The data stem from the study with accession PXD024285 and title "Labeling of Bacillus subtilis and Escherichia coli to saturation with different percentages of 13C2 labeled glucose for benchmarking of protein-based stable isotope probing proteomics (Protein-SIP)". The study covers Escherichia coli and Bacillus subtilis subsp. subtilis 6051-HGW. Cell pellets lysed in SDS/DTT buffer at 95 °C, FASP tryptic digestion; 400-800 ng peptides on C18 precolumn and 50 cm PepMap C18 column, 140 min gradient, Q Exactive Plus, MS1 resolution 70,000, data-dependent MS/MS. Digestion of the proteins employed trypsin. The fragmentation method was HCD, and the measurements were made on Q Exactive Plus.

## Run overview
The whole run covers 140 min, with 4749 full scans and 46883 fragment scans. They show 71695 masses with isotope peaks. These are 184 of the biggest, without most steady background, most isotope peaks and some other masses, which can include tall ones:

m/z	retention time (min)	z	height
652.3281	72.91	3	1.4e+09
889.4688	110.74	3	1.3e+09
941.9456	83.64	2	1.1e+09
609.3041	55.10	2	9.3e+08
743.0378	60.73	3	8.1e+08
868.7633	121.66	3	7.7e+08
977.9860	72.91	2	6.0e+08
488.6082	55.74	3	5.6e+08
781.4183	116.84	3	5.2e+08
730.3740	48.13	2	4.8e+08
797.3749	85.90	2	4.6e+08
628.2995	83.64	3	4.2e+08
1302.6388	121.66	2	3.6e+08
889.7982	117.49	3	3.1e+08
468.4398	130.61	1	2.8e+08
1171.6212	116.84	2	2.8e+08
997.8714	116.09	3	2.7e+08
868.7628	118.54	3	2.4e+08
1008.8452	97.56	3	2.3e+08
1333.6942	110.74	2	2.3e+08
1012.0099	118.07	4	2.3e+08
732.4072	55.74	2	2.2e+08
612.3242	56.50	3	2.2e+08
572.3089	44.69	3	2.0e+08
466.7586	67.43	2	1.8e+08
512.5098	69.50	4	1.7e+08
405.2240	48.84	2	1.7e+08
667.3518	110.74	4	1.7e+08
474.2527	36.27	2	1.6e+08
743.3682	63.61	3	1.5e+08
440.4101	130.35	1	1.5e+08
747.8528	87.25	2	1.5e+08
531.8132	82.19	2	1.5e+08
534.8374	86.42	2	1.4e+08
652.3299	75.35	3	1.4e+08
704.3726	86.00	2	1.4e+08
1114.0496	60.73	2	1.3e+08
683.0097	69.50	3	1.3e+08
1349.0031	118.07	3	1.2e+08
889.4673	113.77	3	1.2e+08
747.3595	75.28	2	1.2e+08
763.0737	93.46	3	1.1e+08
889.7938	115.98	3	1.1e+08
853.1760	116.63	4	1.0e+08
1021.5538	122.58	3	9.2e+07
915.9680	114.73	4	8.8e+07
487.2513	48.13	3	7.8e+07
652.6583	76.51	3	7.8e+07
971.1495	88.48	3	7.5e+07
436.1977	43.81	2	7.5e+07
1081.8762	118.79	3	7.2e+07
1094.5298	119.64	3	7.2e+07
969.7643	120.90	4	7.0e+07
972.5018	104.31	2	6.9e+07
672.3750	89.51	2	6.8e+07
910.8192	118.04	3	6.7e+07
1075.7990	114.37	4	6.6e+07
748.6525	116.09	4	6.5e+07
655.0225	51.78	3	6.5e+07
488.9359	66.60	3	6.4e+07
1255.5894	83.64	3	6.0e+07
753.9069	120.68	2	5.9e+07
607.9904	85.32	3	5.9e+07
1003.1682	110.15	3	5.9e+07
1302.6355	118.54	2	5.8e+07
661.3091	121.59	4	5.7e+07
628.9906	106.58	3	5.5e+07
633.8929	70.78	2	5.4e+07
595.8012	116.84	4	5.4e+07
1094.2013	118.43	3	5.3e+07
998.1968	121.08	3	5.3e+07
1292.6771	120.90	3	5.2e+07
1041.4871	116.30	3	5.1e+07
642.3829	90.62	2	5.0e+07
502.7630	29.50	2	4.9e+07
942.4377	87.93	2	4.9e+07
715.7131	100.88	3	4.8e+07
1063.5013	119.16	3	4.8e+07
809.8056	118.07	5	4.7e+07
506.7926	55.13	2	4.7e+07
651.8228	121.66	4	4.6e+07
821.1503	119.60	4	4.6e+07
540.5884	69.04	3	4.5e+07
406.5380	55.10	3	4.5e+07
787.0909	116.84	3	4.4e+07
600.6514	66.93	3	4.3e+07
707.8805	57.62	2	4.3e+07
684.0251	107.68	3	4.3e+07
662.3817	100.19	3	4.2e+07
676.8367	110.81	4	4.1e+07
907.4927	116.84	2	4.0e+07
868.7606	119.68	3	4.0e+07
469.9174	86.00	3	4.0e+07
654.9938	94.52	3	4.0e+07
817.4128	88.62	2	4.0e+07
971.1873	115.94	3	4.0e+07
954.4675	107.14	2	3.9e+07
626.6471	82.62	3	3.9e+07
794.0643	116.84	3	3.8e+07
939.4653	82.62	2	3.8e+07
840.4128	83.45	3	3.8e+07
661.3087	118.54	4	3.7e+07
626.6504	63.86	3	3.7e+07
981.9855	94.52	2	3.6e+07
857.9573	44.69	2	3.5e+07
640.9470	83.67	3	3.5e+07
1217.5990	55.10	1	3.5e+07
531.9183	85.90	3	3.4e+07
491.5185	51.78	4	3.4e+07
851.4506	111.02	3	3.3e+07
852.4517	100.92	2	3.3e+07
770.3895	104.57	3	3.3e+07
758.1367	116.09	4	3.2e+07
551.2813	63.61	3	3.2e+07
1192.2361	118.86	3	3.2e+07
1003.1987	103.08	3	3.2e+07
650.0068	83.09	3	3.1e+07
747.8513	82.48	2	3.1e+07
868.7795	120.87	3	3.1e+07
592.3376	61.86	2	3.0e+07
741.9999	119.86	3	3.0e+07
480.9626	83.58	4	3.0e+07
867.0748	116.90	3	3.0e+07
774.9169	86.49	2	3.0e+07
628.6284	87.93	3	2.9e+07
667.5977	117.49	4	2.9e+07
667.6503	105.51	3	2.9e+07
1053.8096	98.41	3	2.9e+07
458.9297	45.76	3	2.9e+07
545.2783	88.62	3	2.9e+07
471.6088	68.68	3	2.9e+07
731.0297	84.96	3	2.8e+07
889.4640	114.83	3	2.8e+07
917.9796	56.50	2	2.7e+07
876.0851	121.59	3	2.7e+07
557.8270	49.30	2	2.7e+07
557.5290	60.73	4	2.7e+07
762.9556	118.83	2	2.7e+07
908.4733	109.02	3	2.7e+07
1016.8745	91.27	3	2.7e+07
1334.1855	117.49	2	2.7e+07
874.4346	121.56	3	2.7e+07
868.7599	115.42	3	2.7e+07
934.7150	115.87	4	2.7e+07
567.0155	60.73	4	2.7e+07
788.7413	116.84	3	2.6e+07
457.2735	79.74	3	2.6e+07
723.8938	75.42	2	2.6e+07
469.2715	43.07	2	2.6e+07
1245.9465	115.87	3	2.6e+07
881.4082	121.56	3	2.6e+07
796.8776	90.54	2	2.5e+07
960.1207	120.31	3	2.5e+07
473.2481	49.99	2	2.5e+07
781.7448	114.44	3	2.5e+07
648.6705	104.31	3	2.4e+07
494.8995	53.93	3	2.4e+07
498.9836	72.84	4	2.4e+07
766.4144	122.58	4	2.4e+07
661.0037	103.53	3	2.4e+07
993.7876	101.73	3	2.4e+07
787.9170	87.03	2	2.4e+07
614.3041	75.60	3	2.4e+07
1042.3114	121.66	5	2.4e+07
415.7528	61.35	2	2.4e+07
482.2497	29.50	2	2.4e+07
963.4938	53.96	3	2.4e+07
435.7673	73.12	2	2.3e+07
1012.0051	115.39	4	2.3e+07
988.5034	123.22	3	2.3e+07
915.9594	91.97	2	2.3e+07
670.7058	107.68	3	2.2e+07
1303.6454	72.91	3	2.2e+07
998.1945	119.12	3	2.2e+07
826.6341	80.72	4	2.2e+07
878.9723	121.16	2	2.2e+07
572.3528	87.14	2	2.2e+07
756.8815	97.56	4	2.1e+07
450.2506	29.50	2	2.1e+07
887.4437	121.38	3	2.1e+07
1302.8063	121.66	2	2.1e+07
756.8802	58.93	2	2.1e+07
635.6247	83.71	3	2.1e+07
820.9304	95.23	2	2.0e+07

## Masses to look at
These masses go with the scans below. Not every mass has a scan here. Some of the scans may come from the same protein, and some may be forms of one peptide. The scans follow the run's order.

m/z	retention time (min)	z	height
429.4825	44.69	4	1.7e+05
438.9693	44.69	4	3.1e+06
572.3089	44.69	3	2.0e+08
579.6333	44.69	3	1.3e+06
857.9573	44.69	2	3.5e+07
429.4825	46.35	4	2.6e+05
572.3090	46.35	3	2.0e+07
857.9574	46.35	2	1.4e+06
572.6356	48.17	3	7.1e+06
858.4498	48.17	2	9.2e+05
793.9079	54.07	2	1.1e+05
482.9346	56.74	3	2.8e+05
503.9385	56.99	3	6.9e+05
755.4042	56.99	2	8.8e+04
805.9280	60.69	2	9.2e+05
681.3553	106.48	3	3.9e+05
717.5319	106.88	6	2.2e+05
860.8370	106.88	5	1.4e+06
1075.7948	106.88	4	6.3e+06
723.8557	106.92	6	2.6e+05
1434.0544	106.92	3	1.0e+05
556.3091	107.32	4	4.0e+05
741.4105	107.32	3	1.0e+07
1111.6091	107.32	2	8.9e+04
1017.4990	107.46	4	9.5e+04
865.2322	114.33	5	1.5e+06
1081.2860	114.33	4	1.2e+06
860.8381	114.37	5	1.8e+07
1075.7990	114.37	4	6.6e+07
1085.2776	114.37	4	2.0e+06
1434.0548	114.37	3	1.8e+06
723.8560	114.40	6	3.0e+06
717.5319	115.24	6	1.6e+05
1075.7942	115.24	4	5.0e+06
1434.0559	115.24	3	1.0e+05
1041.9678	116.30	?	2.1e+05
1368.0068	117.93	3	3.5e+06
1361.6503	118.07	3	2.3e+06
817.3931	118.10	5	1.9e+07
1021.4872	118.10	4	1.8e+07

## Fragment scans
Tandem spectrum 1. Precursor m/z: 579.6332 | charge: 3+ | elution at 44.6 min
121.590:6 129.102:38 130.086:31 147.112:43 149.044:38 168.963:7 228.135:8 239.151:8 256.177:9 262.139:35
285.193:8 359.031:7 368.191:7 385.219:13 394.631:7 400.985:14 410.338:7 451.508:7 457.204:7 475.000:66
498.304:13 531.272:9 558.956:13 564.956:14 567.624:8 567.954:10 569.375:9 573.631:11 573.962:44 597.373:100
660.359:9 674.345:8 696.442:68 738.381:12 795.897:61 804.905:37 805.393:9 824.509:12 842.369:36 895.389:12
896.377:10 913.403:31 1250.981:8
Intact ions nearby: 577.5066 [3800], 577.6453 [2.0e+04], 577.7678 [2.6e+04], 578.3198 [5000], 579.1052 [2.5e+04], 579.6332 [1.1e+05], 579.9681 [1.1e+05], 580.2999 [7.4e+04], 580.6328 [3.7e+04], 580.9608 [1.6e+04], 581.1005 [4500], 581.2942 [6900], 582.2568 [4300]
Marked peaks: nothing assigned
Candidate: not identified

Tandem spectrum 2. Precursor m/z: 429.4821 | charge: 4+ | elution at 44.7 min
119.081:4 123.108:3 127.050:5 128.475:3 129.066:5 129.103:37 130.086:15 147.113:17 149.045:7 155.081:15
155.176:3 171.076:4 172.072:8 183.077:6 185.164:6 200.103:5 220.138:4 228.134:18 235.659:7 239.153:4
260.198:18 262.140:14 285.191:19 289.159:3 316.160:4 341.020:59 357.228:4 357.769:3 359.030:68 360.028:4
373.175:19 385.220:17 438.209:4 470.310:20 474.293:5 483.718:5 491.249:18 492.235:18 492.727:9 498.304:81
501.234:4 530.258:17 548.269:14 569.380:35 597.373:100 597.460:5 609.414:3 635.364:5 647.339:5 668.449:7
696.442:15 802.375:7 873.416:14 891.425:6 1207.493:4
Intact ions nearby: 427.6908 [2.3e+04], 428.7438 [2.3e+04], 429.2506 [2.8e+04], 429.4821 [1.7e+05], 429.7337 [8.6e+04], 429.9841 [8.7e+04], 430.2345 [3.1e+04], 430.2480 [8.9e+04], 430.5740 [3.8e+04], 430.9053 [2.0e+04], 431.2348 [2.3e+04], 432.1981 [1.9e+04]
Marked peaks: 147.113 y1, 262.140 y2, 491.249 y4, 548.269 y5, 891.425 y9, 385.220 b3, 498.304 b4, 597.373 b5, 696.442 b6, 129.103 y1-H2O, 130.086 y1-NH3, 373.175 y3-NH3, 530.258 y5-H2O, 316.160 y6-H2O 2+, 802.375 y8-H2O, 873.416 y9-H2O, 501.234 y10-H2O 2+, 239.153 b2-NH3, 357.228 a3, 470.310 a4, 569.380 a5, 668.449 a6, 129.066 int(AG), 172.072 int(GN), 200.103 int(QA), 228.134 int(VQ)
Candidate: VRELVVQAGNTGTQDK
Reliability: 0.99
From: Flagellin (hag, P02968)

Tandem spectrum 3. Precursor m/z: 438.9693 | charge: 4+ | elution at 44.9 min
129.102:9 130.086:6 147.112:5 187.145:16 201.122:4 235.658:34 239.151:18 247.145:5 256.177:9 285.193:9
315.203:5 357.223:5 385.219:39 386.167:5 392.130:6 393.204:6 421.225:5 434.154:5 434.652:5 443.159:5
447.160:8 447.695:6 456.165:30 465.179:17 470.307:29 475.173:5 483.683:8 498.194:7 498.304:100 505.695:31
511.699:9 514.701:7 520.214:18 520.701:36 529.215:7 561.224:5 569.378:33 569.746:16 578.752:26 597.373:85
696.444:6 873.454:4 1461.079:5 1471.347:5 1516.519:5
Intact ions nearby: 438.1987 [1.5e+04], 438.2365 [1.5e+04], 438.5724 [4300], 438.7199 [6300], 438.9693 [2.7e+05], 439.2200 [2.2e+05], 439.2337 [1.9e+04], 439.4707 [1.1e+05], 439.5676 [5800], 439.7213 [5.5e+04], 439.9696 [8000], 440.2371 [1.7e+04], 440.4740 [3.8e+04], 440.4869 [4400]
Marked peaks: 147.112 y1, 529.215 y10 2+, 578.752 y11 2+, 256.177 b2, 385.219 b3, 498.304 b4, 597.373 b5, 696.444 b6, 129.102 y1-H2O, 130.086 y1-NH3, 520.214 y10-H2O 2+, 520.701 y10-NH3 2+, 569.746 y11-H2O 2+, 239.151 b2-NH3, 357.223 a3, 470.307 a4, 569.378 a5
Candidate: VRELVVQAGNTGTQDK and a calcium ion in place of two protons (+37.947 Da), position not fixed by the fragments
Reliability: 0.40
From: Flagellin (hag, P02968), if the peptide is right

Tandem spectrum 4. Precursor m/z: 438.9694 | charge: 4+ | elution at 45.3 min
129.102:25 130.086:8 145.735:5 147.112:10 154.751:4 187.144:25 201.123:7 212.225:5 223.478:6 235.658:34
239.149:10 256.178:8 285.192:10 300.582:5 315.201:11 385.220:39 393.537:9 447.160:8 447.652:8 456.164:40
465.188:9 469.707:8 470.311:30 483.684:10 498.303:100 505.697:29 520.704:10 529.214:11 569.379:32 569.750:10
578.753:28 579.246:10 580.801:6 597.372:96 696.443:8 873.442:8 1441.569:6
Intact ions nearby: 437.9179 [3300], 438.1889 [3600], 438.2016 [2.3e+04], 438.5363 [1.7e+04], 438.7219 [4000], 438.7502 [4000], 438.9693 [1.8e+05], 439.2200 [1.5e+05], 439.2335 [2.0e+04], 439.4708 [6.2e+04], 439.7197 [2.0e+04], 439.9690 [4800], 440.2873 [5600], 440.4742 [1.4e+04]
Marked peaks: 147.112 y1, 465.188 y9 2+, 529.214 y10 2+, 578.753 y11 2+, 256.178 b2, 385.220 b3, 498.303 b4, 597.372 b5, 696.443 b6, 129.102 y1-H2O, 130.086 y1-NH3, 520.704 y10-NH3 2+, 569.750 y11-H2O 2+, 239.149 b2-NH3, 470.311 a4, 569.379 a5
Candidate: VRELVVQAGNTGTQDK with a calcium ion in place of two protons (+37.947 Da); the site is not settled
Reliability: 0.40
From: Flagellin (hag, P02968), if the peptide is right

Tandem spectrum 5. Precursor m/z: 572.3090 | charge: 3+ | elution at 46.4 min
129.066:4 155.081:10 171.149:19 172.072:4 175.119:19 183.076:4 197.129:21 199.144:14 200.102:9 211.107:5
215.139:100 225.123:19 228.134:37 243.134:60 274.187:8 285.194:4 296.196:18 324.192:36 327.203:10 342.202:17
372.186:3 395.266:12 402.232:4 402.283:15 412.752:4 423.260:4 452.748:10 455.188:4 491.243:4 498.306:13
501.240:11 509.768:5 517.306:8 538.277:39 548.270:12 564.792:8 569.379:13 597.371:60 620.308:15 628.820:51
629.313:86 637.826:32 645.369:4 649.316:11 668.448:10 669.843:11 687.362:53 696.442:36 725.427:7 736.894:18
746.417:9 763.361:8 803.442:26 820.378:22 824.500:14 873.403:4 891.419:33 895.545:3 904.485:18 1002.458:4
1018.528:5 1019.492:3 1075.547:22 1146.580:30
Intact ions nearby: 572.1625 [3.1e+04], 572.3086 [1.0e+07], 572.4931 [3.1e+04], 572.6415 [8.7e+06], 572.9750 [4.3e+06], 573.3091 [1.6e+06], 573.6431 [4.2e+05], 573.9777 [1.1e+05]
The same neutral mass as scan 2, in a different charge state, but 2 min later. The peaks in common include scan 2's b4, b5, b6, y4, y5 and y9.
Marked peaks: 491.243 y4, 548.270 y5, 649.316 y6, 763.361 y7, 820.378 y8, 891.419 y9, 1019.492 y10, 498.306 b4, 597.371 b5, 696.442 b6, 824.500 b7, 412.752 b7 2+, 895.545 b8, 372.186 y3-H2O, 873.403 y9-H2O, 1002.458 y10-NH3, 501.240 y10-H2O 2+, 569.379 a5, 668.448 a6, 324.192 int(ELV-H2O), 327.203 int(VVQ), 342.202 int(ELV)
Candidate: VRELVVQAGNTGTQDK
Reliability: 0.99
From: Flagellin (hag, P02968)

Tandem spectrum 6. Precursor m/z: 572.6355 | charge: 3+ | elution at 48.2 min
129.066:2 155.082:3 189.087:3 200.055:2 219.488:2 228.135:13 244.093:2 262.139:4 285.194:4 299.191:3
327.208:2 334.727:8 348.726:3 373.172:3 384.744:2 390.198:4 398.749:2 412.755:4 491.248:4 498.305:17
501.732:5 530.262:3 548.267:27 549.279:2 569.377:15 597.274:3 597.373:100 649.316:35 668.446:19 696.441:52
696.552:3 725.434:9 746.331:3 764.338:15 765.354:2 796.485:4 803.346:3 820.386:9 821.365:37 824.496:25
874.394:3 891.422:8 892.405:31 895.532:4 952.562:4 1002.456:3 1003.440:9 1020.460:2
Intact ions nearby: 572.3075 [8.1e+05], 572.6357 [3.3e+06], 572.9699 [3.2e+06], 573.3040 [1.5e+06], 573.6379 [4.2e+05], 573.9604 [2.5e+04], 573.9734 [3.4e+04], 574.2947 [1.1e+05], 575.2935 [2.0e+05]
Compared with scan 5, this peptide measures about 0.98 Da heavier. The peaks in common include that scan's b5, b6, b7, b7 2+, b8, y4, y5 and y6. Moved by the same mass: that scan's y7 to 764.338, y8 to 821.365, y9 to 892.405, y10 to 1020.460.
Marked peaks: 262.139 y2, 390.198 y3, 491.248 y4, 548.267 y5, 649.316 y6, 764.338 y7, 821.365 y8, 892.405 y9, 1020.460 y10, 498.305 b4, 597.373 b5, 299.191 b5 2+, 696.441 b6, 348.726 b6 2+, 824.496 b7, 412.755 b7 2+, 895.532 b8, 952.562 b9, 373.172 y3-NH3, 530.262 y5-H2O, 746.331 y7-H2O, 803.346 y8-H2O, 874.394 y9-H2O, 1002.456 y10-H2O, 1003.440 y10-NH3, 501.732 y10-H2O 2+, 569.377 a5, 668.446 a6, 129.066 int(AG), 228.135 int(VQ), 244.093 int(QD)
Candidate: VRELVVQAGN(+0.98)TGTQDK
Reliability: 0.99
From: Flagellin (hag, P02968)

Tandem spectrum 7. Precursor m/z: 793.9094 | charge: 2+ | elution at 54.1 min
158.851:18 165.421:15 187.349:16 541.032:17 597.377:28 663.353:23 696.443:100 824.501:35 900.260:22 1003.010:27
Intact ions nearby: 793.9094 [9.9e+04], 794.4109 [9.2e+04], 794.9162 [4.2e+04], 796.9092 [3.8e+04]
Relative to scan 5, this peptide measures about 128.10 Da lighter. Shared peaks include scan 5's b5, b6 and b7.
Marked peaks: 597.377 b5, 696.443 b6, 824.501 b7, 663.353 b13 2+
Candidate: VRELVVQAGNTGTQD
Reliability: 0.75
From: Flagellin (hag, P02968), if the peptide is right

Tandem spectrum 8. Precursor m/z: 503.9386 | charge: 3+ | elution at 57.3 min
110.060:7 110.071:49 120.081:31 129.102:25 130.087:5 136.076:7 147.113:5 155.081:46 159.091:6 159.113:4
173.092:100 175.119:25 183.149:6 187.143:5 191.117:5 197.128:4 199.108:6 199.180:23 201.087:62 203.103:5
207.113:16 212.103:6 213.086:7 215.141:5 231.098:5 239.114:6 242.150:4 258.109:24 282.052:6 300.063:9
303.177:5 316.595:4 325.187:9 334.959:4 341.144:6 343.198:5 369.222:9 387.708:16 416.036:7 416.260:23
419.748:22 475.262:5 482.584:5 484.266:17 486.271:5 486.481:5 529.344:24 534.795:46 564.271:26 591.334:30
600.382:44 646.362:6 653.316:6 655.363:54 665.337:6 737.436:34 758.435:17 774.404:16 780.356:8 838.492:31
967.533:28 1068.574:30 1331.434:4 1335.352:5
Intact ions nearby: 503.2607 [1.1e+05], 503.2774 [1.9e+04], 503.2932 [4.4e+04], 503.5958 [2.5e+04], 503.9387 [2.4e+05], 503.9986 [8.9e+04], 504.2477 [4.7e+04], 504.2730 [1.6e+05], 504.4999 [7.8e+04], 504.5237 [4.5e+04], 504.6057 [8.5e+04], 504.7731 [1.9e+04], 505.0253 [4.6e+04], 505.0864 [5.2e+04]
Marked peaks: 175.119 y1, 303.177 y2, 416.260 y3, 529.344 y4, 600.382 y5, 737.436 y6, 369.222 y6 2+, 838.492 y7, 419.748 y7 2+, 967.533 y8, 484.266 y8 2+, 1068.574 y9, 534.795 y9 2+, 591.334 y10 2+, 655.363 y12 2+, 201.087 b2, 258.109 b3, 475.262 y8-H2O 2+, 646.362 y12-H2O 2+, 173.092 a2, 187.143 int(LT-CO), 197.128 int(LT-H2O), 203.103 int(TE-CO), 213.086 int(TE-H2O), 215.141 int(LT), 231.098 int(TE), 239.114 int(TH), 242.150 int(LQ), 343.198 int(GALT), 110.071 imm(H)
Candidate: AEGALTETHAILQR
Reliability: 0.99
From: Flagellin (hag, P02968)

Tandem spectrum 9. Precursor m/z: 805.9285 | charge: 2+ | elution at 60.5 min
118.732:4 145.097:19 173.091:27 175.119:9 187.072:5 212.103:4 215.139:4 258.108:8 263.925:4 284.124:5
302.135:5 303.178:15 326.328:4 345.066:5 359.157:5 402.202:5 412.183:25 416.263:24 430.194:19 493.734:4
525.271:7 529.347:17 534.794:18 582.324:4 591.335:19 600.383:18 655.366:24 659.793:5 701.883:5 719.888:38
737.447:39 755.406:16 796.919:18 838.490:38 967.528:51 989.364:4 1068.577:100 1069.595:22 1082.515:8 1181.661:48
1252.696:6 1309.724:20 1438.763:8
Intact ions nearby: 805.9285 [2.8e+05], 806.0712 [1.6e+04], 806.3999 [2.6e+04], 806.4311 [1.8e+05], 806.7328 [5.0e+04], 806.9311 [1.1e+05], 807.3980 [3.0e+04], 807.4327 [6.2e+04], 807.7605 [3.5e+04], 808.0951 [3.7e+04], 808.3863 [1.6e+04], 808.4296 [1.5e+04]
Relative to scan 8, the neutral mass is about 101.05 Da heavier. The peaks in common include that scan's y5, y6, y7, y8, y9, y9 2+, y10 2+ and y12 2+. Shifted by that mass: scan 8's b2 to 302.135 (b3 here), b3 to 359.157 (b4 here).
Marked peaks: 175.119 y1, 303.178 y2, 416.263 y3, 529.347 y4, 600.383 y5, 737.447 y6, 838.490 y7, 967.528 y8, 1068.577 y9, 534.794 y9 2+, 1181.661 y10, 591.335 y10 2+, 1252.696 y11, 1309.724 y12, 655.366 y12 2+, 1438.763 y13, 719.888 y13 2+, 755.406 y14 2+, 173.091 b2, 302.135 b3, 359.157 b4, 430.194 b5, 1082.515 b11, 284.124 b3-H2O, 412.183 b5-H2O, 525.271 b6-H2O, 145.097 a2, 796.919 p-H2O 2+, 187.072 int(EG), 215.139 int(LT), 258.108 int(AEG)
Candidate: TAEGALTETHAILQR
Reliability: 0.99
From: Flagellin (hag, P02968)

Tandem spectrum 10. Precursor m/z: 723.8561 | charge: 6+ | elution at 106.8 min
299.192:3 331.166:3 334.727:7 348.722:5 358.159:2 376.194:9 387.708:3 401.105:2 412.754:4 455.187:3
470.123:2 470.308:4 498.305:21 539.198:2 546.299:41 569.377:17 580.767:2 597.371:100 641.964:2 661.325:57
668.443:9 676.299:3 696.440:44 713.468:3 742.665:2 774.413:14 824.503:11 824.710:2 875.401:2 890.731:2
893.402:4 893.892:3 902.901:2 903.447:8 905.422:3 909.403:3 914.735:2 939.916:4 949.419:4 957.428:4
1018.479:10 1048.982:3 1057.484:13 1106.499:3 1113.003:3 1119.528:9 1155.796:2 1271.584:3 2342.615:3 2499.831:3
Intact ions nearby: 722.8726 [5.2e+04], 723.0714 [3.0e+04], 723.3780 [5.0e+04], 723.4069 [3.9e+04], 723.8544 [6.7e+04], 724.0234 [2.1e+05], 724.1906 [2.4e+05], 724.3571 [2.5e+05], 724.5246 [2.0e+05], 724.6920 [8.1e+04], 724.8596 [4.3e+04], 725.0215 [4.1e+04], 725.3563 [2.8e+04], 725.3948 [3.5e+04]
Marked peaks: 376.194 y3, 546.299 y5, 661.325 y6, 331.166 y6 2+, 774.413 y7, 387.708 y7 2+, 903.447 y8, 1018.479 y9, 1119.528 y10, 893.402 y16 2+, 957.428 y17 2+, 1057.484 y19 2+, 498.305 b4, 597.371 b5, 299.192 b5 2+, 696.440 b6, 348.722 b6 2+, 824.503 b7, 412.754 b7 2+, 1113.003 y20-NH3 2+, 470.308 a4, 569.377 a5, 668.443 a6, 358.159 int(DEI)
Candidate: VRELVVQAGNTGTQDKATDLQSIQDEISALTDEIDGISNR + a calcium ion in place of two protons (+37.947 Da) (site open)
Reliability: 0.40
From: Flagellin (hag, P02968), if the peptide is right

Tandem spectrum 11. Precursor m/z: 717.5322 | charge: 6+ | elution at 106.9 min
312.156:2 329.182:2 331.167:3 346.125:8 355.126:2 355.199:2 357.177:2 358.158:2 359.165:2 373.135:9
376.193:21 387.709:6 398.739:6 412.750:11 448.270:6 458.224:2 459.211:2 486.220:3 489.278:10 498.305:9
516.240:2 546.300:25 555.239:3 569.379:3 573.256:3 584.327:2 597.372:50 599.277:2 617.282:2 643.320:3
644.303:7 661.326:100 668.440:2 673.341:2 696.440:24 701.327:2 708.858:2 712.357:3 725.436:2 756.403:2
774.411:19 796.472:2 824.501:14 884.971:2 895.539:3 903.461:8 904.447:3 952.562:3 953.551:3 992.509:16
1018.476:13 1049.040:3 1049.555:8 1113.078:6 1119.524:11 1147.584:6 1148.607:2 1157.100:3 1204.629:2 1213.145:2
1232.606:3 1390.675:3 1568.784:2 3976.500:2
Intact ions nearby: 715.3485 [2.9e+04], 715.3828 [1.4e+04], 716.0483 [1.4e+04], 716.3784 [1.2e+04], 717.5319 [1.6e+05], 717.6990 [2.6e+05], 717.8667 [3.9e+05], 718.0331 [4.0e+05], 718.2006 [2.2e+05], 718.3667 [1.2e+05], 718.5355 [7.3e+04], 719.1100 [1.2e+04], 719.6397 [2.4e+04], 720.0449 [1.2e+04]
Against scan 5, this peptide measures about 2585.24 Da heavier. Recurring here: scan 5's b4, b5, b6, b7, b7 2+ and b8.
Marked peaks: 376.193 y3, 489.278 y4, 546.300 y5, 661.326 y6, 331.167 y6 2+, 774.411 y7, 387.709 y7 2+, 903.461 y8, 1018.476 y9, 1119.524 y10, 1232.606 y11, 1390.675 y13, 498.305 b4, 597.372 b5, 696.440 b6, 824.501 b7, 412.750 b7 2+, 895.539 b8, 448.270 b8 2+, 952.562 b9, 584.327 b11 2+, 1568.784 b15, 992.509 b19 2+, 1049.040 b20 2+, 1113.078 b21 2+, 1213.145 b23 2+, 359.165 y3-NH3, 643.320 y6-H2O, 644.303 y6-NH3, 756.403 y7-H2O, 1147.584 b22-H2O 2+, 1204.629 b23-NH3 2+, 569.379 a5, 668.440 a6, 329.182 int(LQS), 346.125 int(TDE), 355.126 int(QDE-H2O), 357.177 int(DLQ), 358.158 int(DEI), 373.135 int(QDE), 458.224 int(TDLQ), 459.211 int(LTDE), 486.220 int(IQDE)
Candidate: VRELVVQAGNTGTQDKATDLQSIQDEISALTDEIDGISNR
Reliability: 0.99
From: Flagellin (hag, P02968)

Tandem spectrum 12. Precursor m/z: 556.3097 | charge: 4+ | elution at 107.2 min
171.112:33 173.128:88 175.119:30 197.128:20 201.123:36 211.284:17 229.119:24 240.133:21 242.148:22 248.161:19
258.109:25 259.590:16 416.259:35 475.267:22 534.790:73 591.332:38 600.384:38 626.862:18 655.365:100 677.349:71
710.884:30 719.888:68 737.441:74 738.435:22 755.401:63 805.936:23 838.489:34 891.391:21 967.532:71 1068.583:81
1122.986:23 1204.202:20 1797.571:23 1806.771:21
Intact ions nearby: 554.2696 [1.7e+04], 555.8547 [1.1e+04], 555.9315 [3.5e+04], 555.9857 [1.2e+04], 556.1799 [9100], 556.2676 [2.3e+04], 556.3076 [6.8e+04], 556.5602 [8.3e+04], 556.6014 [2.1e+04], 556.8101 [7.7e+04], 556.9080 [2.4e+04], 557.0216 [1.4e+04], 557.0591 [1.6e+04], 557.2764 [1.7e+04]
Compared with scan 9, this peptide measures about 611.37 Da heavier. Shared peaks include that scan's y7, y8, y9, y9 2+, y10 2+, y12 2+, y13 2+ and y14 2+.
Marked peaks: 175.119 y1, 416.259 y3, 600.384 y5, 737.441 y6, 838.489 y7, 967.532 y8, 1068.583 y9, 534.790 y9 2+, 591.332 y10 2+, 626.862 y11 2+, 655.365 y12 2+, 719.888 y13 2+, 755.401 y14 2+, 805.936 y15 2+, 171.112 b2, 475.267 y8-H2O 2+, 710.884 y13-H2O 2+, 240.133 b3-H2O, 173.128 int(IS-CO), 201.123 int(IS), 242.148 int(IQ), 258.109 int(AEG)
Candidate: GISLIQTAEGALTETHAILQR
Reliability: 0.99
From: Flagellin (hag, P02968)

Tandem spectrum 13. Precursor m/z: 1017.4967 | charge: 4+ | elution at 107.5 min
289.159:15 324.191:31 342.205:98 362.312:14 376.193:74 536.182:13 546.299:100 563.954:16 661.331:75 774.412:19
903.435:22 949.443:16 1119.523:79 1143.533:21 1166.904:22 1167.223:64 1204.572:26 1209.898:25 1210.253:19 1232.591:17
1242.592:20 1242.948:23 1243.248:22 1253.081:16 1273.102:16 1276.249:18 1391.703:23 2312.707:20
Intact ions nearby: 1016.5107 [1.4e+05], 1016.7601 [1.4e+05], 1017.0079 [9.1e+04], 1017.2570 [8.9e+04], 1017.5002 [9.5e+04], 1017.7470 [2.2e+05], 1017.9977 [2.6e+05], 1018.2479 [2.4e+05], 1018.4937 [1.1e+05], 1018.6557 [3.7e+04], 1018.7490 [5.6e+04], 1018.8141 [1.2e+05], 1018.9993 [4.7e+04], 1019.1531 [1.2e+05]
Marked peaks: 289.159 y2, 376.193 y3, 546.299 y5, 661.331 y6, 774.412 y7, 1119.523 y10, 1232.591 y11, 949.443 y17 2+, 1166.904 y33 3+, 1242.592 y35 3+, 342.205 b3, 324.191 b3-H2O
Candidate: ELVVQAGNTGTQDKATDLQSIQDEISALTDEIDGISNR + a sodium ion in place of a proton (+21.982 Da) (site open)
Reliability: 0.40
From: Flagellin (hag, P02968), if the peptide is right

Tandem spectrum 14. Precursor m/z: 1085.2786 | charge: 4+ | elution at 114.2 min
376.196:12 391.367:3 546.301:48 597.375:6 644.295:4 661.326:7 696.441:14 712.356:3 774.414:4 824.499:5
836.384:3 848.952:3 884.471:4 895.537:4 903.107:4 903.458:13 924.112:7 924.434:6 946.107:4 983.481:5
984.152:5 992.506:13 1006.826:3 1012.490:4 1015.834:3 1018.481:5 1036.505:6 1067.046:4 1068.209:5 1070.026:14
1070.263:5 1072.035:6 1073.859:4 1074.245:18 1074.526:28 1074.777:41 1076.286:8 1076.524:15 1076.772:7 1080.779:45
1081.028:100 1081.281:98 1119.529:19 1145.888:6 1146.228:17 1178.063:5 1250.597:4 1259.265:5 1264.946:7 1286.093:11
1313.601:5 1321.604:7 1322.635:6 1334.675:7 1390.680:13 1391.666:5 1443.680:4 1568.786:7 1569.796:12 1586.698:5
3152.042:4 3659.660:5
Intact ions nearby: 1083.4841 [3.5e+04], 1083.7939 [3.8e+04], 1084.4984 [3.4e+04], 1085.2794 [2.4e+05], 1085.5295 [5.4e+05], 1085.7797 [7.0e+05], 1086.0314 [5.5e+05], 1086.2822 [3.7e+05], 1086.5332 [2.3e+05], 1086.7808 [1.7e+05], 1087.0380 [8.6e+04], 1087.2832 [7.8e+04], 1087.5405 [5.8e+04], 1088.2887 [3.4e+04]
Marked peaks: 376.196 y3, 546.301 y5, 661.326 y6, 774.414 y7, 903.458 y8, 1018.481 y9, 1119.529 y10, 1390.680 y13, 1178.063 y21 2+, 1286.093 y23 2+, 1321.604 y24 2+, 924.112 y25 3+, 597.375 b5, 696.441 b6, 824.499 b7, 895.537 b8, 1568.786 b15, 848.952 b16 2+, 884.471 b17 2+, 992.506 b19 2+, 1334.675 b25 2+, 983.481 b27 3+, 1012.490 b28 3+, 1073.859 b30 3+, 1145.888 b32 3+, 1264.946 b35 3+, 644.295 y6-NH3, 1080.779 p-H2O 4+, 1081.028 p-NH3 4+, 1081.281 p-NH3 4+ M+1, 1146.228 b32 3+ M+1, 1569.796 b15 M+1
Candidate: VRELVVQAGNTGTQDKATDLQSIQDEISALTDEIDGISNR with a calcium ion in place of two protons (+37.947 Da); the site is not settled
Reliability: 0.40
From: Flagellin (hag, P02968), if the peptide is right

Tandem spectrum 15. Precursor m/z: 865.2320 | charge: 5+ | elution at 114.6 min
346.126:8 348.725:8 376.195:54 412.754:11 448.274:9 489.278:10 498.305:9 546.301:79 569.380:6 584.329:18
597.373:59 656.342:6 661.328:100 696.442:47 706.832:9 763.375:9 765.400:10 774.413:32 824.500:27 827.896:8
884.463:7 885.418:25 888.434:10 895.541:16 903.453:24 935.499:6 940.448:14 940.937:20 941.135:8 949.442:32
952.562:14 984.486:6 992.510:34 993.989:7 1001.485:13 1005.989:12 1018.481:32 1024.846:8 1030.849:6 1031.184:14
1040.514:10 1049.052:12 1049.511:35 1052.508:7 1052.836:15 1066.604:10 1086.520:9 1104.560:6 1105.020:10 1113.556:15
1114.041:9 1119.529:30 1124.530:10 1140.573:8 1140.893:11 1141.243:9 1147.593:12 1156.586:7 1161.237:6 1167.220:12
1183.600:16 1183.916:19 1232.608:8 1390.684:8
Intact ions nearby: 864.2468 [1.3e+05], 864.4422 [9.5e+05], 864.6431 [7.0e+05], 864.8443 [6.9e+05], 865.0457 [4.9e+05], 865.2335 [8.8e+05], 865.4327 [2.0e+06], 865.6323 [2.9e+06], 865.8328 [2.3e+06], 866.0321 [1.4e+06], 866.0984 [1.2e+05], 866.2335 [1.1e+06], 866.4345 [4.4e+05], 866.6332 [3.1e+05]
Marked peaks: nothing assigned
Candidate: no reliable match

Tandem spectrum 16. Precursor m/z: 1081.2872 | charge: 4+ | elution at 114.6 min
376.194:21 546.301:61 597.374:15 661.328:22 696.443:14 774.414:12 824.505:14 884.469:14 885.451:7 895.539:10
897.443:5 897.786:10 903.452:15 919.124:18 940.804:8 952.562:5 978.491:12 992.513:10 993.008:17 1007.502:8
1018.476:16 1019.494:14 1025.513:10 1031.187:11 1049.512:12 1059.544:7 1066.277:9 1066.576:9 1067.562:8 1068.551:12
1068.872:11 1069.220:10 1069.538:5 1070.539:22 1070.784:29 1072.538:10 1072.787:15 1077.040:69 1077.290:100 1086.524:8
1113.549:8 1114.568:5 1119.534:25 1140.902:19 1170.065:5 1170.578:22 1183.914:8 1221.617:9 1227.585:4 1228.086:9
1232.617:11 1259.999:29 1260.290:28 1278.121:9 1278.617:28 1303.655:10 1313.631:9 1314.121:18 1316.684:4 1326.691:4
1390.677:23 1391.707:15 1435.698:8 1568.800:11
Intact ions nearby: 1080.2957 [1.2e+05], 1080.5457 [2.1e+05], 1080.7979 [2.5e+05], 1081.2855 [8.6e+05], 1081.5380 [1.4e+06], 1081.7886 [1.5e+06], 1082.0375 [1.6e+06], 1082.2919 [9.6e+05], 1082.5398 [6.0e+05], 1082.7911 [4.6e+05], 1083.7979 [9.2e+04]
Compared with scan 11, this peptide measures about 21.97 Da heavier. Shared peaks include that scan's y5, y6, y7, y8, y9, y10, y11 and y13.
Marked peaks: 376.194 y3, 546.301 y5, 661.328 y6, 774.414 y7, 903.452 y8, 1018.476 y9, 1119.534 y10, 1232.617 y11, 1303.655 y12, 1390.677 y13, 1049.512 y19 2+, 1113.549 y20 2+, 1170.065 y21 2+, 1227.585 y22 2+, 1278.121 y23 2+, 1313.631 y24 2+, 597.374 b5, 696.443 b6, 824.505 b7, 895.539 b8, 952.562 b9, 1568.800 b15, 884.469 b17 2+, 992.513 b19 2+, 897.443 b25 3+, 1068.551 b30 3+, 1278.617 b36 3+, 885.451 y8-H2O, 1077.040 p-NH3 4+, 897.786 b25 3+ M+1, 993.008 b19 2+ M+1, 1077.290 p-NH3 4+ M+1, 1228.086 y22 2+ M+1, 1314.121 y24 2+ M+1
Candidate: VRELVVQAGNTGTQDKATDLQSIQDEISALTDEIDGISNR, carrying a sodium ion in place of a proton (+21.982 Da) at an undetermined site
Reliability: 0.90
From: Flagellin (hag, P02968)

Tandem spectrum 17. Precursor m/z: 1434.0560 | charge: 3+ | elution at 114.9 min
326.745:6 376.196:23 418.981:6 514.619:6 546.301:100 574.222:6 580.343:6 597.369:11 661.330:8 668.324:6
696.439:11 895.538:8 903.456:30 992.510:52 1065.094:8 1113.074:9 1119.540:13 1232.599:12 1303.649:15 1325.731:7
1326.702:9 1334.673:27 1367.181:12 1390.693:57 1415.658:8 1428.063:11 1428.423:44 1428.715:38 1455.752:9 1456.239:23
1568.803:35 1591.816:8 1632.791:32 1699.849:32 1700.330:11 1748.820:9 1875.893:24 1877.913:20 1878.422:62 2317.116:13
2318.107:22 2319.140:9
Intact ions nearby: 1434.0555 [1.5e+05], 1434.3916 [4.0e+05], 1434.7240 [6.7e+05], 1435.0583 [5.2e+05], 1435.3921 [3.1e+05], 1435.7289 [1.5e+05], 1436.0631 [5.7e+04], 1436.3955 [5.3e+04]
The same neutral mass as scan 11, at another charge, but 8 min later. Shared peaks include that scan's b21 2+, y3, y5, y6, y8, y10, y11 and y13.
Marked peaks: 376.196 y3, 546.301 y5, 661.330 y6, 903.456 y8, 1119.540 y10, 1232.599 y11, 1303.649 y12, 1390.693 y13, 1632.791 y15, 1875.893 y17, 2317.116 y21, 597.369 b5, 696.439 b6, 895.538 b8, 1325.731 b13, 1568.803 b15, 992.510 b19 2+, 1113.074 b21 2+, 1334.673 b25 2+, 1455.752 b27 2+, 1877.913 b35 2+, 1415.658 y26-NH3 2+, 580.343 b5-NH3, 1428.063 p-H2O 3+, 1878.422 b35 2+ M+1, 2318.107 y21 M+1
Candidate: VRELVVQAGNTGTQDKATDLQSIQDEISALTDEIDGISNR
Reliability: 0.90
From: Flagellin (hag, P02968)

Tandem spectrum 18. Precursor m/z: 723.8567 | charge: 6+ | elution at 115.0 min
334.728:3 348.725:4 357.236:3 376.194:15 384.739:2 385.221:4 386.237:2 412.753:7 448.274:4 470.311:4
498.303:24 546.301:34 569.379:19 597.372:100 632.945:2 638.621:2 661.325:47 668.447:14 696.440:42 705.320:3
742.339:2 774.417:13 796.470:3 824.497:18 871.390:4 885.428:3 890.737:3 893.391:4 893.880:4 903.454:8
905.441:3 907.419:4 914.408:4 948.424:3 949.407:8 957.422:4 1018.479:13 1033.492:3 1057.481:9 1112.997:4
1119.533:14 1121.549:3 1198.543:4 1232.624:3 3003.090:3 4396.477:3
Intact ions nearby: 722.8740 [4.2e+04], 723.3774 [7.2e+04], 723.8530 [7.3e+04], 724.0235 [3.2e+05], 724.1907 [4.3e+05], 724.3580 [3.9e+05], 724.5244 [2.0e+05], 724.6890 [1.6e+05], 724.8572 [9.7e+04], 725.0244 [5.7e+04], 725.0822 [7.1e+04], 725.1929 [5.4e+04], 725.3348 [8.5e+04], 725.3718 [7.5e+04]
Marked peaks: 376.194 y3, 546.301 y5, 661.325 y6, 774.417 y7, 903.454 y8, 1018.479 y9, 1119.533 y10, 1232.624 y11, 893.391 y16 2+, 957.422 y17 2+, 1057.481 y19 2+, 385.221 b3, 498.303 b4, 597.372 b5, 696.440 b6, 348.725 b6 2+, 824.497 b7, 412.753 b7 2+, 448.274 b8 2+, 948.424 y17-H2O 2+, 1112.997 y20-NH3 2+, 470.311 a4, 569.379 a5, 668.447 a6
Candidate: VRELVVQAGNTGTQDKATDLQSIQDEISALTDEIDGISNR + a calcium ion in place of two protons (+37.947 Da) (site open)
Reliability: 0.40
From: Flagellin (hag, P02968), if the peptide is right

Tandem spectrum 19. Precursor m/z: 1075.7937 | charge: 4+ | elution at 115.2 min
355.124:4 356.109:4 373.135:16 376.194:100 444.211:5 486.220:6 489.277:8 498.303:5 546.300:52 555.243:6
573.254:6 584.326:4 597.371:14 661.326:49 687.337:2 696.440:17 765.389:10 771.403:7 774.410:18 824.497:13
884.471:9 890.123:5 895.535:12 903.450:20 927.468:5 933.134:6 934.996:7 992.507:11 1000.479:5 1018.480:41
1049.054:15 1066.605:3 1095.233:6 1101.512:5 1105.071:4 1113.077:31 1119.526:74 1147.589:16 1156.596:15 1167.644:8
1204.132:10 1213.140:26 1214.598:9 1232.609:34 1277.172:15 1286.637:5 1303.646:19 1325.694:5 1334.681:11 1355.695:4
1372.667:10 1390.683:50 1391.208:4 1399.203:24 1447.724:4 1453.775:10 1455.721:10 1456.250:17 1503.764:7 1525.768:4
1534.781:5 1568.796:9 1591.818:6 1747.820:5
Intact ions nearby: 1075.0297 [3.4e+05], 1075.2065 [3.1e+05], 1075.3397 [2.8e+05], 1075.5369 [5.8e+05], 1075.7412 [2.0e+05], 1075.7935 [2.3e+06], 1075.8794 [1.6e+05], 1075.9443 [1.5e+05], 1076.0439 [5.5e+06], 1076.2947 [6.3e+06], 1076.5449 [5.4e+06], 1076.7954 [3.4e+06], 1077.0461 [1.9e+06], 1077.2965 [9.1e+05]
The same neutral mass as scan 17, in a different charge state and at about the same time. Recurring here: that scan's y3, y5, y6, y8, y10, y11, y12 and y13.
Marked peaks: 376.194 y3, 489.277 y4, 546.300 y5, 661.326 y6, 774.410 y7, 903.450 y8, 1018.480 y9, 1119.526 y10, 1232.609 y11, 1303.646 y12, 1390.683 y13, 1503.764 y14, 1747.820 y16, 498.303 b4, 597.371 b5, 696.440 b6, 824.497 b7, 895.535 b8, 1066.605 b10, 1167.644 b11, 584.326 b11 2+, 1453.775 b14, 1568.796 b15, 884.471 b17 2+, 934.996 b18 2+, 992.507 b19 2+, 1049.054 b20 2+, 1113.077 b21 2+, 1156.596 b22 2+, 771.403 b22 3+, 1213.140 b23 2+, 1277.172 b24 2+, 1334.681 b25 2+, 890.123 b25 3+, 1399.203 b26 2+, 933.134 b26 3+, 1534.781 b29 2+, 1101.512 y10-H2O, 1214.598 y11-H2O, 1372.667 y13-H2O, 687.337 y13-NH3 2+, 1147.589 b22-H2O 2+, 1204.132 b23-H2O 2+, 1525.768 b29-H2O 2+, 355.124 int(QDE-H2O), 373.135 int(QDE), 444.211 int(DLQS), 486.220 int(IQDE)
Candidate: VRELVVQAGNTGTQDKATDLQSIQDEISALTDEIDGISNR
Reliability: 0.99
From: Flagellin (hag, P02968)

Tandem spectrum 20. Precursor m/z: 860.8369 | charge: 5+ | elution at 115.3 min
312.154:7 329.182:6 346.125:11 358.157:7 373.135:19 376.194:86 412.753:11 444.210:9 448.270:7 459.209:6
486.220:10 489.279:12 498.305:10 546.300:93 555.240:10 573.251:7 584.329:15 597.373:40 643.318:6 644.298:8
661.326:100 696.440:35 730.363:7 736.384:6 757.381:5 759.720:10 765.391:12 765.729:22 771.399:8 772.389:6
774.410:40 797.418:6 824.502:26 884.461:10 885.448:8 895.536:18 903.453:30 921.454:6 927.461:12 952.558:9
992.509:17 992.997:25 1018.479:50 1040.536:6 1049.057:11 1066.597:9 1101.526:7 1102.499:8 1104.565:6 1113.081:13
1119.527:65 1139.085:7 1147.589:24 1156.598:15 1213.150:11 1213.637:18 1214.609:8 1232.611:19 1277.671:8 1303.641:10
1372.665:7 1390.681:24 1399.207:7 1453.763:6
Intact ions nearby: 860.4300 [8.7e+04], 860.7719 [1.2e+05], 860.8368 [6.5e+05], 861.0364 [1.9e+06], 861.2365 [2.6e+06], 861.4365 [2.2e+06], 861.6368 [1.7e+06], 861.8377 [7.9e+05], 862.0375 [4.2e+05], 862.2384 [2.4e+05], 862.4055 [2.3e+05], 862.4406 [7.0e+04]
The same neutral mass as scan 11, at another charge, but 8 min later. Recurring here: that scan's y5, y6, y7, y8, y9, y10, y11 and y13.
Marked peaks: 376.194 y3, 489.279 y4, 546.300 y5, 661.326 y6, 774.410 y7, 903.453 y8, 1018.479 y9, 1119.527 y10, 1232.611 y11, 1303.641 y12, 1390.681 y13, 498.305 b4, 597.373 b5, 696.440 b6, 824.502 b7, 412.753 b7 2+, 895.536 b8, 448.270 b8 2+, 952.558 b9, 1066.597 b10, 584.329 b11 2+, 1453.763 b14, 992.509 b19 2+, 1049.057 b20 2+, 1113.081 b21 2+, 1156.598 b22 2+, 771.399 b22 3+, 1399.207 b26 2+, 643.318 y6-H2O, 644.298 y6-NH3, 757.381 y7-NH3, 885.448 y8-H2O, 1101.526 y10-H2O, 1102.499 y10-NH3, 1214.609 y11-H2O, 1372.665 y13-H2O, 1040.536 b20-NH3 2+, 1104.565 b21-NH3 2+, 1147.589 b22-H2O 2+, 329.182 int(LQS), 346.125 int(TDE), 373.135 int(QDE), 444.210 int(DLQS), 459.209 int(LTDE), 486.220 int(IQDE)
Candidate: VRELVVQAGNTGTQDKATDLQSIQDEISALTDEIDGISNR
Reliability: 0.99
From: Flagellin (hag, P02968)

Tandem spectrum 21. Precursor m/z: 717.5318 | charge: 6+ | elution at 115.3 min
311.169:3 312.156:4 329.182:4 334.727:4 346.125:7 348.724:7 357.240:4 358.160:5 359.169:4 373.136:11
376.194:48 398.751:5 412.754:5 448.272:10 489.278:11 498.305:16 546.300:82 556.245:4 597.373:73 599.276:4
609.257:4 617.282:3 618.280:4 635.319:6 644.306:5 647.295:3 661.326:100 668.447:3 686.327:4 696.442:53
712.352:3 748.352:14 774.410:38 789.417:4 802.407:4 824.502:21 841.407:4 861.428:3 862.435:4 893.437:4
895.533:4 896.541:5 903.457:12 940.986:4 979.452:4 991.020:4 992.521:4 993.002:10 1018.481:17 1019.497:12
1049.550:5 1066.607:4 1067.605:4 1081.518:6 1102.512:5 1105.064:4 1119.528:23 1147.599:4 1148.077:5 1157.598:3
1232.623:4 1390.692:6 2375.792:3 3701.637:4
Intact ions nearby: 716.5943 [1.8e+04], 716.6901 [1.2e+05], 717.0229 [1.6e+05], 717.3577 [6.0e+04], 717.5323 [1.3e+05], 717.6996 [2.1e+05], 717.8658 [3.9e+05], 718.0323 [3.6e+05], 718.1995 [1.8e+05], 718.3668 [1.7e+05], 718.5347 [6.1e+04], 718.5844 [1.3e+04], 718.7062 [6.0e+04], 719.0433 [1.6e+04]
The same neutral mass as scan 17, in a different charge state and at about the same time. The peaks in common include scan 17's b19 2+, y3, y5, y6, y8, y10, y11 and y13.
Marked peaks: 376.194 y3, 489.278 y4, 546.300 y5, 661.326 y6, 774.410 y7, 903.457 y8, 1018.481 y9, 1119.528 y10, 1232.623 y11, 1390.692 y13, 498.305 b4, 597.373 b5, 696.442 b6, 348.724 b6 2+, 824.502 b7, 412.754 b7 2+, 895.533 b8, 448.272 b8 2+, 1066.607 b10, 992.521 b19 2+, 359.169 y3-NH3, 644.306 y6-NH3, 1102.512 y10-NH3, 1147.599 b22-H2O 2+, 1148.077 b22-NH3 2+, 668.447 a6, 311.169 int(LQS-H2O), 329.182 int(LQS), 346.125 int(TDE), 358.160 int(DEI), 373.136 int(QDE), 896.541 b8 M+1, 1067.605 b10 M+1
Candidate: VRELVVQAGNTGTQDKATDLQSIQDEISALTDEIDGISNR
Reliability: 0.90
From: Flagellin (hag, P02968)

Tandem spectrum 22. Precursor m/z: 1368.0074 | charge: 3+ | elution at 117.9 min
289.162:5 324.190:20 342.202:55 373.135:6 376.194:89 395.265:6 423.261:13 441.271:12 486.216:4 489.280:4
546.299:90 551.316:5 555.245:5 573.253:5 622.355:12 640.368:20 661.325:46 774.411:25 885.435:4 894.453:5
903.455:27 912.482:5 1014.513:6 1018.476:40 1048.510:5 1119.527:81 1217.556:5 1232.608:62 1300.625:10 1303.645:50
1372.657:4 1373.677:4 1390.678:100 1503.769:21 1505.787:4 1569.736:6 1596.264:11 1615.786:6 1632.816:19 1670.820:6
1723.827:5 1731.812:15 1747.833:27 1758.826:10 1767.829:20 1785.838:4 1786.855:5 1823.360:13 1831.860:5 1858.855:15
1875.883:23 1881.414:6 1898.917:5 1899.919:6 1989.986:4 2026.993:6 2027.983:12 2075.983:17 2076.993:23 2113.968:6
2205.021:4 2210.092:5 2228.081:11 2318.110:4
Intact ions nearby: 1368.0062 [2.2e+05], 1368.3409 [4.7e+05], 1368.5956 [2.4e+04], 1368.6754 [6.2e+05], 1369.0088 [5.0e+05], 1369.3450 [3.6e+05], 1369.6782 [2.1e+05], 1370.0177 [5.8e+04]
Against scan 19, this peptide measures about 198.15 Da lighter. Shared peaks include that scan's y8, y9, y10, y11, y12, y13, y14 and y16.
Marked peaks: 289.162 y2, 376.194 y3, 489.280 y4, 546.299 y5, 661.325 y6, 774.411 y7, 903.455 y8, 1018.476 y9, 1119.527 y10, 1232.608 y11, 1303.645 y12, 1390.678 y13, 1503.769 y14, 1632.816 y15, 1747.833 y16, 1875.883 y17, 2075.983 y19, 1731.812 y32 2+, 342.202 b3, 441.271 b4, 640.368 b6, 912.482 b9, 1670.820 b16, 1785.838 b17, 1898.917 b18, 2026.993 b19, 885.435 y8-H2O, 1372.657 y13-H2O, 1373.677 y13-NH3, 1615.786 y15-NH3, 1858.855 y17-NH3, 1758.826 y33-NH3 2+, 324.190 b3-H2O, 423.261 b4-H2O, 551.316 b5-H2O, 622.355 b6-H2O, 894.453 b9-H2O, 1767.829 b17-H2O, 1048.510 b20-H2O 2+, 2210.092 b21-NH3, 373.135 int(QDE), 486.216 int(IQDE), 1786.855 b17 M+1, 1899.919 b18 M+1, 2027.983 b19 M+1, 2076.993 y19 M+1
Candidate: ELVVQAGNTGTQDK(+57.02)ATDLQSIQDEISALTDEIDGISNR
Reliability: 0.65
Other possibilities: ELVVQAGNTGTQD(+57.02)KATDLQSIQDEISALTDEIDGISNR 0.05
Localization is not certain.
From: Flagellin (hag, P02968), if the peptide is right

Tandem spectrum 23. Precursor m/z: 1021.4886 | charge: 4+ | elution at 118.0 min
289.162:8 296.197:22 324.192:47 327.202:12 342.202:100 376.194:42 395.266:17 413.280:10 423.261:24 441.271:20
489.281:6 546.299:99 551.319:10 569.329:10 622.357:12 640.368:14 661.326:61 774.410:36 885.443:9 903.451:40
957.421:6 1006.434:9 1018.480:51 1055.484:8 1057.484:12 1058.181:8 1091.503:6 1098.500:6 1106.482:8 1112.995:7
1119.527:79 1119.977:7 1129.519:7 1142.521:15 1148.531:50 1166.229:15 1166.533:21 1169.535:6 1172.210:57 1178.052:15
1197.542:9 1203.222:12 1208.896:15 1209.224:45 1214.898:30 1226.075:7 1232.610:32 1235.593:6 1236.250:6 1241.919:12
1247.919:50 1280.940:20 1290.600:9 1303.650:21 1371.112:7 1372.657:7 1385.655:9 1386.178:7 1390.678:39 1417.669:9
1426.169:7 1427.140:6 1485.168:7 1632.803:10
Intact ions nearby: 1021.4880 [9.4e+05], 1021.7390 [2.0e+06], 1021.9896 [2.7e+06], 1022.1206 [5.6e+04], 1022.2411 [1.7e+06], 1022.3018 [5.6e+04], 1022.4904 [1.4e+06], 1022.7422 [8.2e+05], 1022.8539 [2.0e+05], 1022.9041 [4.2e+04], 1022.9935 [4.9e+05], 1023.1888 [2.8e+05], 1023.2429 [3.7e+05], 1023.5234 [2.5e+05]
Compared with scan 19, this peptide measures about 217.22 Da lighter. The peaks in common include scan 19's y6, y7, y8, y9, y10, y11, y12 and y13. Moved by the same mass, divided by the ion's charge: that scan's b25 2+ to 1226.075 (b23 2+ here), b26 2+ to 1290.600 (b24 2+ here), b29 2+ to 1426.169 (b27 2+ here).
Marked peaks: 289.162 y2, 376.194 y3, 489.281 y4, 546.299 y5, 661.326 y6, 774.410 y7, 903.451 y8, 1018.480 y9, 1119.527 y10, 1232.610 y11, 1303.650 y12, 1390.678 y13, 1632.803 y15, 957.421 y17 2+, 1057.484 y19 2+, 1178.052 y21 2+, 1385.655 y25 2+, 1091.503 y30 3+, 1129.519 y31 3+, 1148.531 y32 3+, 1172.210 y33 3+, 1214.898 y34 3+, 1247.919 y35 3+, 1280.940 y36 3+, 342.202 b3, 441.271 b4, 569.329 b5, 640.368 b6, 1226.075 b23 2+, 1290.600 b24 2+, 1426.169 b27 2+, 885.443 y8-H2O, 1112.995 y20-NH3 2+, 1169.535 y21-NH3 2+, 324.192 b3-H2O, 423.261 b4-H2O, 551.319 b5-H2O, 622.357 b6-H2O, 1417.669 b27-NH3 2+, 327.202 int(VVQ)
Candidate: ELVVQAGNTGTQDKATDLQSIQDEISALTDEIDGISNR plus a potassium ion in place of a proton (+37.956 Da), site not determined
Reliability: 0.90
From: Flagellin (hag, P02968)

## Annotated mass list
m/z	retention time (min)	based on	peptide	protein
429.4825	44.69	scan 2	VRELVVQAGNTGTQDK	hag
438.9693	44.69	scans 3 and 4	VRELVVQAGNTGTQDK with a calcium ion in place of two protons (+37.947 Da); the site is not settled (only a guess)	hag, if the peptide is right
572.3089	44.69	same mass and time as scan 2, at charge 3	VRELVVQAGNTGTQDK	hag
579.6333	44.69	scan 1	unknown	-
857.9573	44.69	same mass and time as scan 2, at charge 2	VRELVVQAGNTGTQDK	hag
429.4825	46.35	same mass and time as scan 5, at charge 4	VRELVVQAGNTGTQDK	hag
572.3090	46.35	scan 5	VRELVVQAGNTGTQDK	hag
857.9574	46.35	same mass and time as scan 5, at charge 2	VRELVVQAGNTGTQDK	hag
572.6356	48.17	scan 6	VRELVVQAGN(+0.98)TGTQDK	hag
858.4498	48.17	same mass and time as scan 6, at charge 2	VRELVVQAGN(+0.98)TGTQDK	hag
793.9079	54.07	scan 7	VRELVVQAGNTGTQD (uncertain)	hag, if the peptide is right
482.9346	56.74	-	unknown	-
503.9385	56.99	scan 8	AEGALTETHAILQR	hag
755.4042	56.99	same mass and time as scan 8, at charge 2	AEGALTETHAILQR	hag
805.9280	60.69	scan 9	TAEGALTETHAILQR	hag
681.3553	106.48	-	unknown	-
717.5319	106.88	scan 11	VRELVVQAGNTGTQDKATDLQSIQDEISALTDEIDGISNR	hag
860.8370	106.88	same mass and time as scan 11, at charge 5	VRELVVQAGNTGTQDKATDLQSIQDEISALTDEIDGISNR	hag
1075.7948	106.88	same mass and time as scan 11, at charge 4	VRELVVQAGNTGTQDKATDLQSIQDEISALTDEIDGISNR	hag
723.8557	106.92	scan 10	VRELVVQAGNTGTQDKATDLQSIQDEISALTDEIDGISNR with a calcium ion in place of two protons (+37.947 Da); the site is not settled (only a guess)	hag, if the peptide is right
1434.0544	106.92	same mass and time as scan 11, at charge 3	VRELVVQAGNTGTQDKATDLQSIQDEISALTDEIDGISNR	hag
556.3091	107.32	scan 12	GISLIQTAEGALTETHAILQR	hag
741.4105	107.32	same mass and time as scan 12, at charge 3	GISLIQTAEGALTETHAILQR	hag
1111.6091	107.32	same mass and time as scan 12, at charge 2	GISLIQTAEGALTETHAILQR	hag
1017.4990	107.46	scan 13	ELVVQAGNTGTQDKATDLQSIQDEISALTDEIDGISNR, carrying a sodium ion in place of a proton (+21.982 Da) at an undetermined site (only a guess)	hag, if the peptide is right
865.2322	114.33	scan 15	unknown	-
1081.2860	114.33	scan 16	VRELVVQAGNTGTQDKATDLQSIQDEISALTDEIDGISNR, carrying a sodium ion in place of a proton (+21.982 Da) at an undetermined site	hag
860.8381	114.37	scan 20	VRELVVQAGNTGTQDKATDLQSIQDEISALTDEIDGISNR	hag
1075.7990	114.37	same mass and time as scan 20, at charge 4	VRELVVQAGNTGTQDKATDLQSIQDEISALTDEIDGISNR	hag
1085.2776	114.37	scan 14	VRELVVQAGNTGTQDKATDLQSIQDEISALTDEIDGISNR plus a calcium ion in place of two protons (+37.947 Da), site not determined (only a guess)	hag, if the peptide is right
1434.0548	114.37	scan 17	VRELVVQAGNTGTQDKATDLQSIQDEISALTDEIDGISNR	hag
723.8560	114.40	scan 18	VRELVVQAGNTGTQDKATDLQSIQDEISALTDEIDGISNR + a calcium ion in place of two protons (+37.947 Da) (site open) (only a guess)	hag, if the peptide is right
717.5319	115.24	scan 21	VRELVVQAGNTGTQDKATDLQSIQDEISALTDEIDGISNR	hag
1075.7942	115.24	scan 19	VRELVVQAGNTGTQDKATDLQSIQDEISALTDEIDGISNR	hag
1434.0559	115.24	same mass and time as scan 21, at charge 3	VRELVVQAGNTGTQDKATDLQSIQDEISALTDEIDGISNR	hag
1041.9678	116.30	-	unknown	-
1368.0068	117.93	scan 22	ELVVQAGNTGTQDK(+57.02)ATDLQSIQDEISALTDEIDGISNR (uncertain)	hag, if the peptide is right
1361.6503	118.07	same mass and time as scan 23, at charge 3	ELVVQAGNTGTQDKATDLQSIQDEISALTDEIDGISNR + a potassium ion in place of a proton (+37.956 Da) (site open)	hag
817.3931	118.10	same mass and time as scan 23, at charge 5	ELVVQAGNTGTQDKATDLQSIQDEISALTDEIDGISNR, carrying a potassium ion in place of a proton (+37.956 Da) at an undetermined site	hag
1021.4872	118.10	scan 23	ELVVQAGNTGTQDKATDLQSIQDEISALTDEIDGISNR with a potassium ion in place of a proton (+37.956 Da) (unlocalised)	hag

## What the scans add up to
- Scans 2, 5, 6, 8, 9, 11, 12, 16, 17, 19, 20, 21 and 23: 6 peptides of Flagellin (hag, P02968). These scans cover residues 69-129 of its 304 residues. Scans 3, 4, 7, 10, 13, 14, 18 and 22 may belong here too.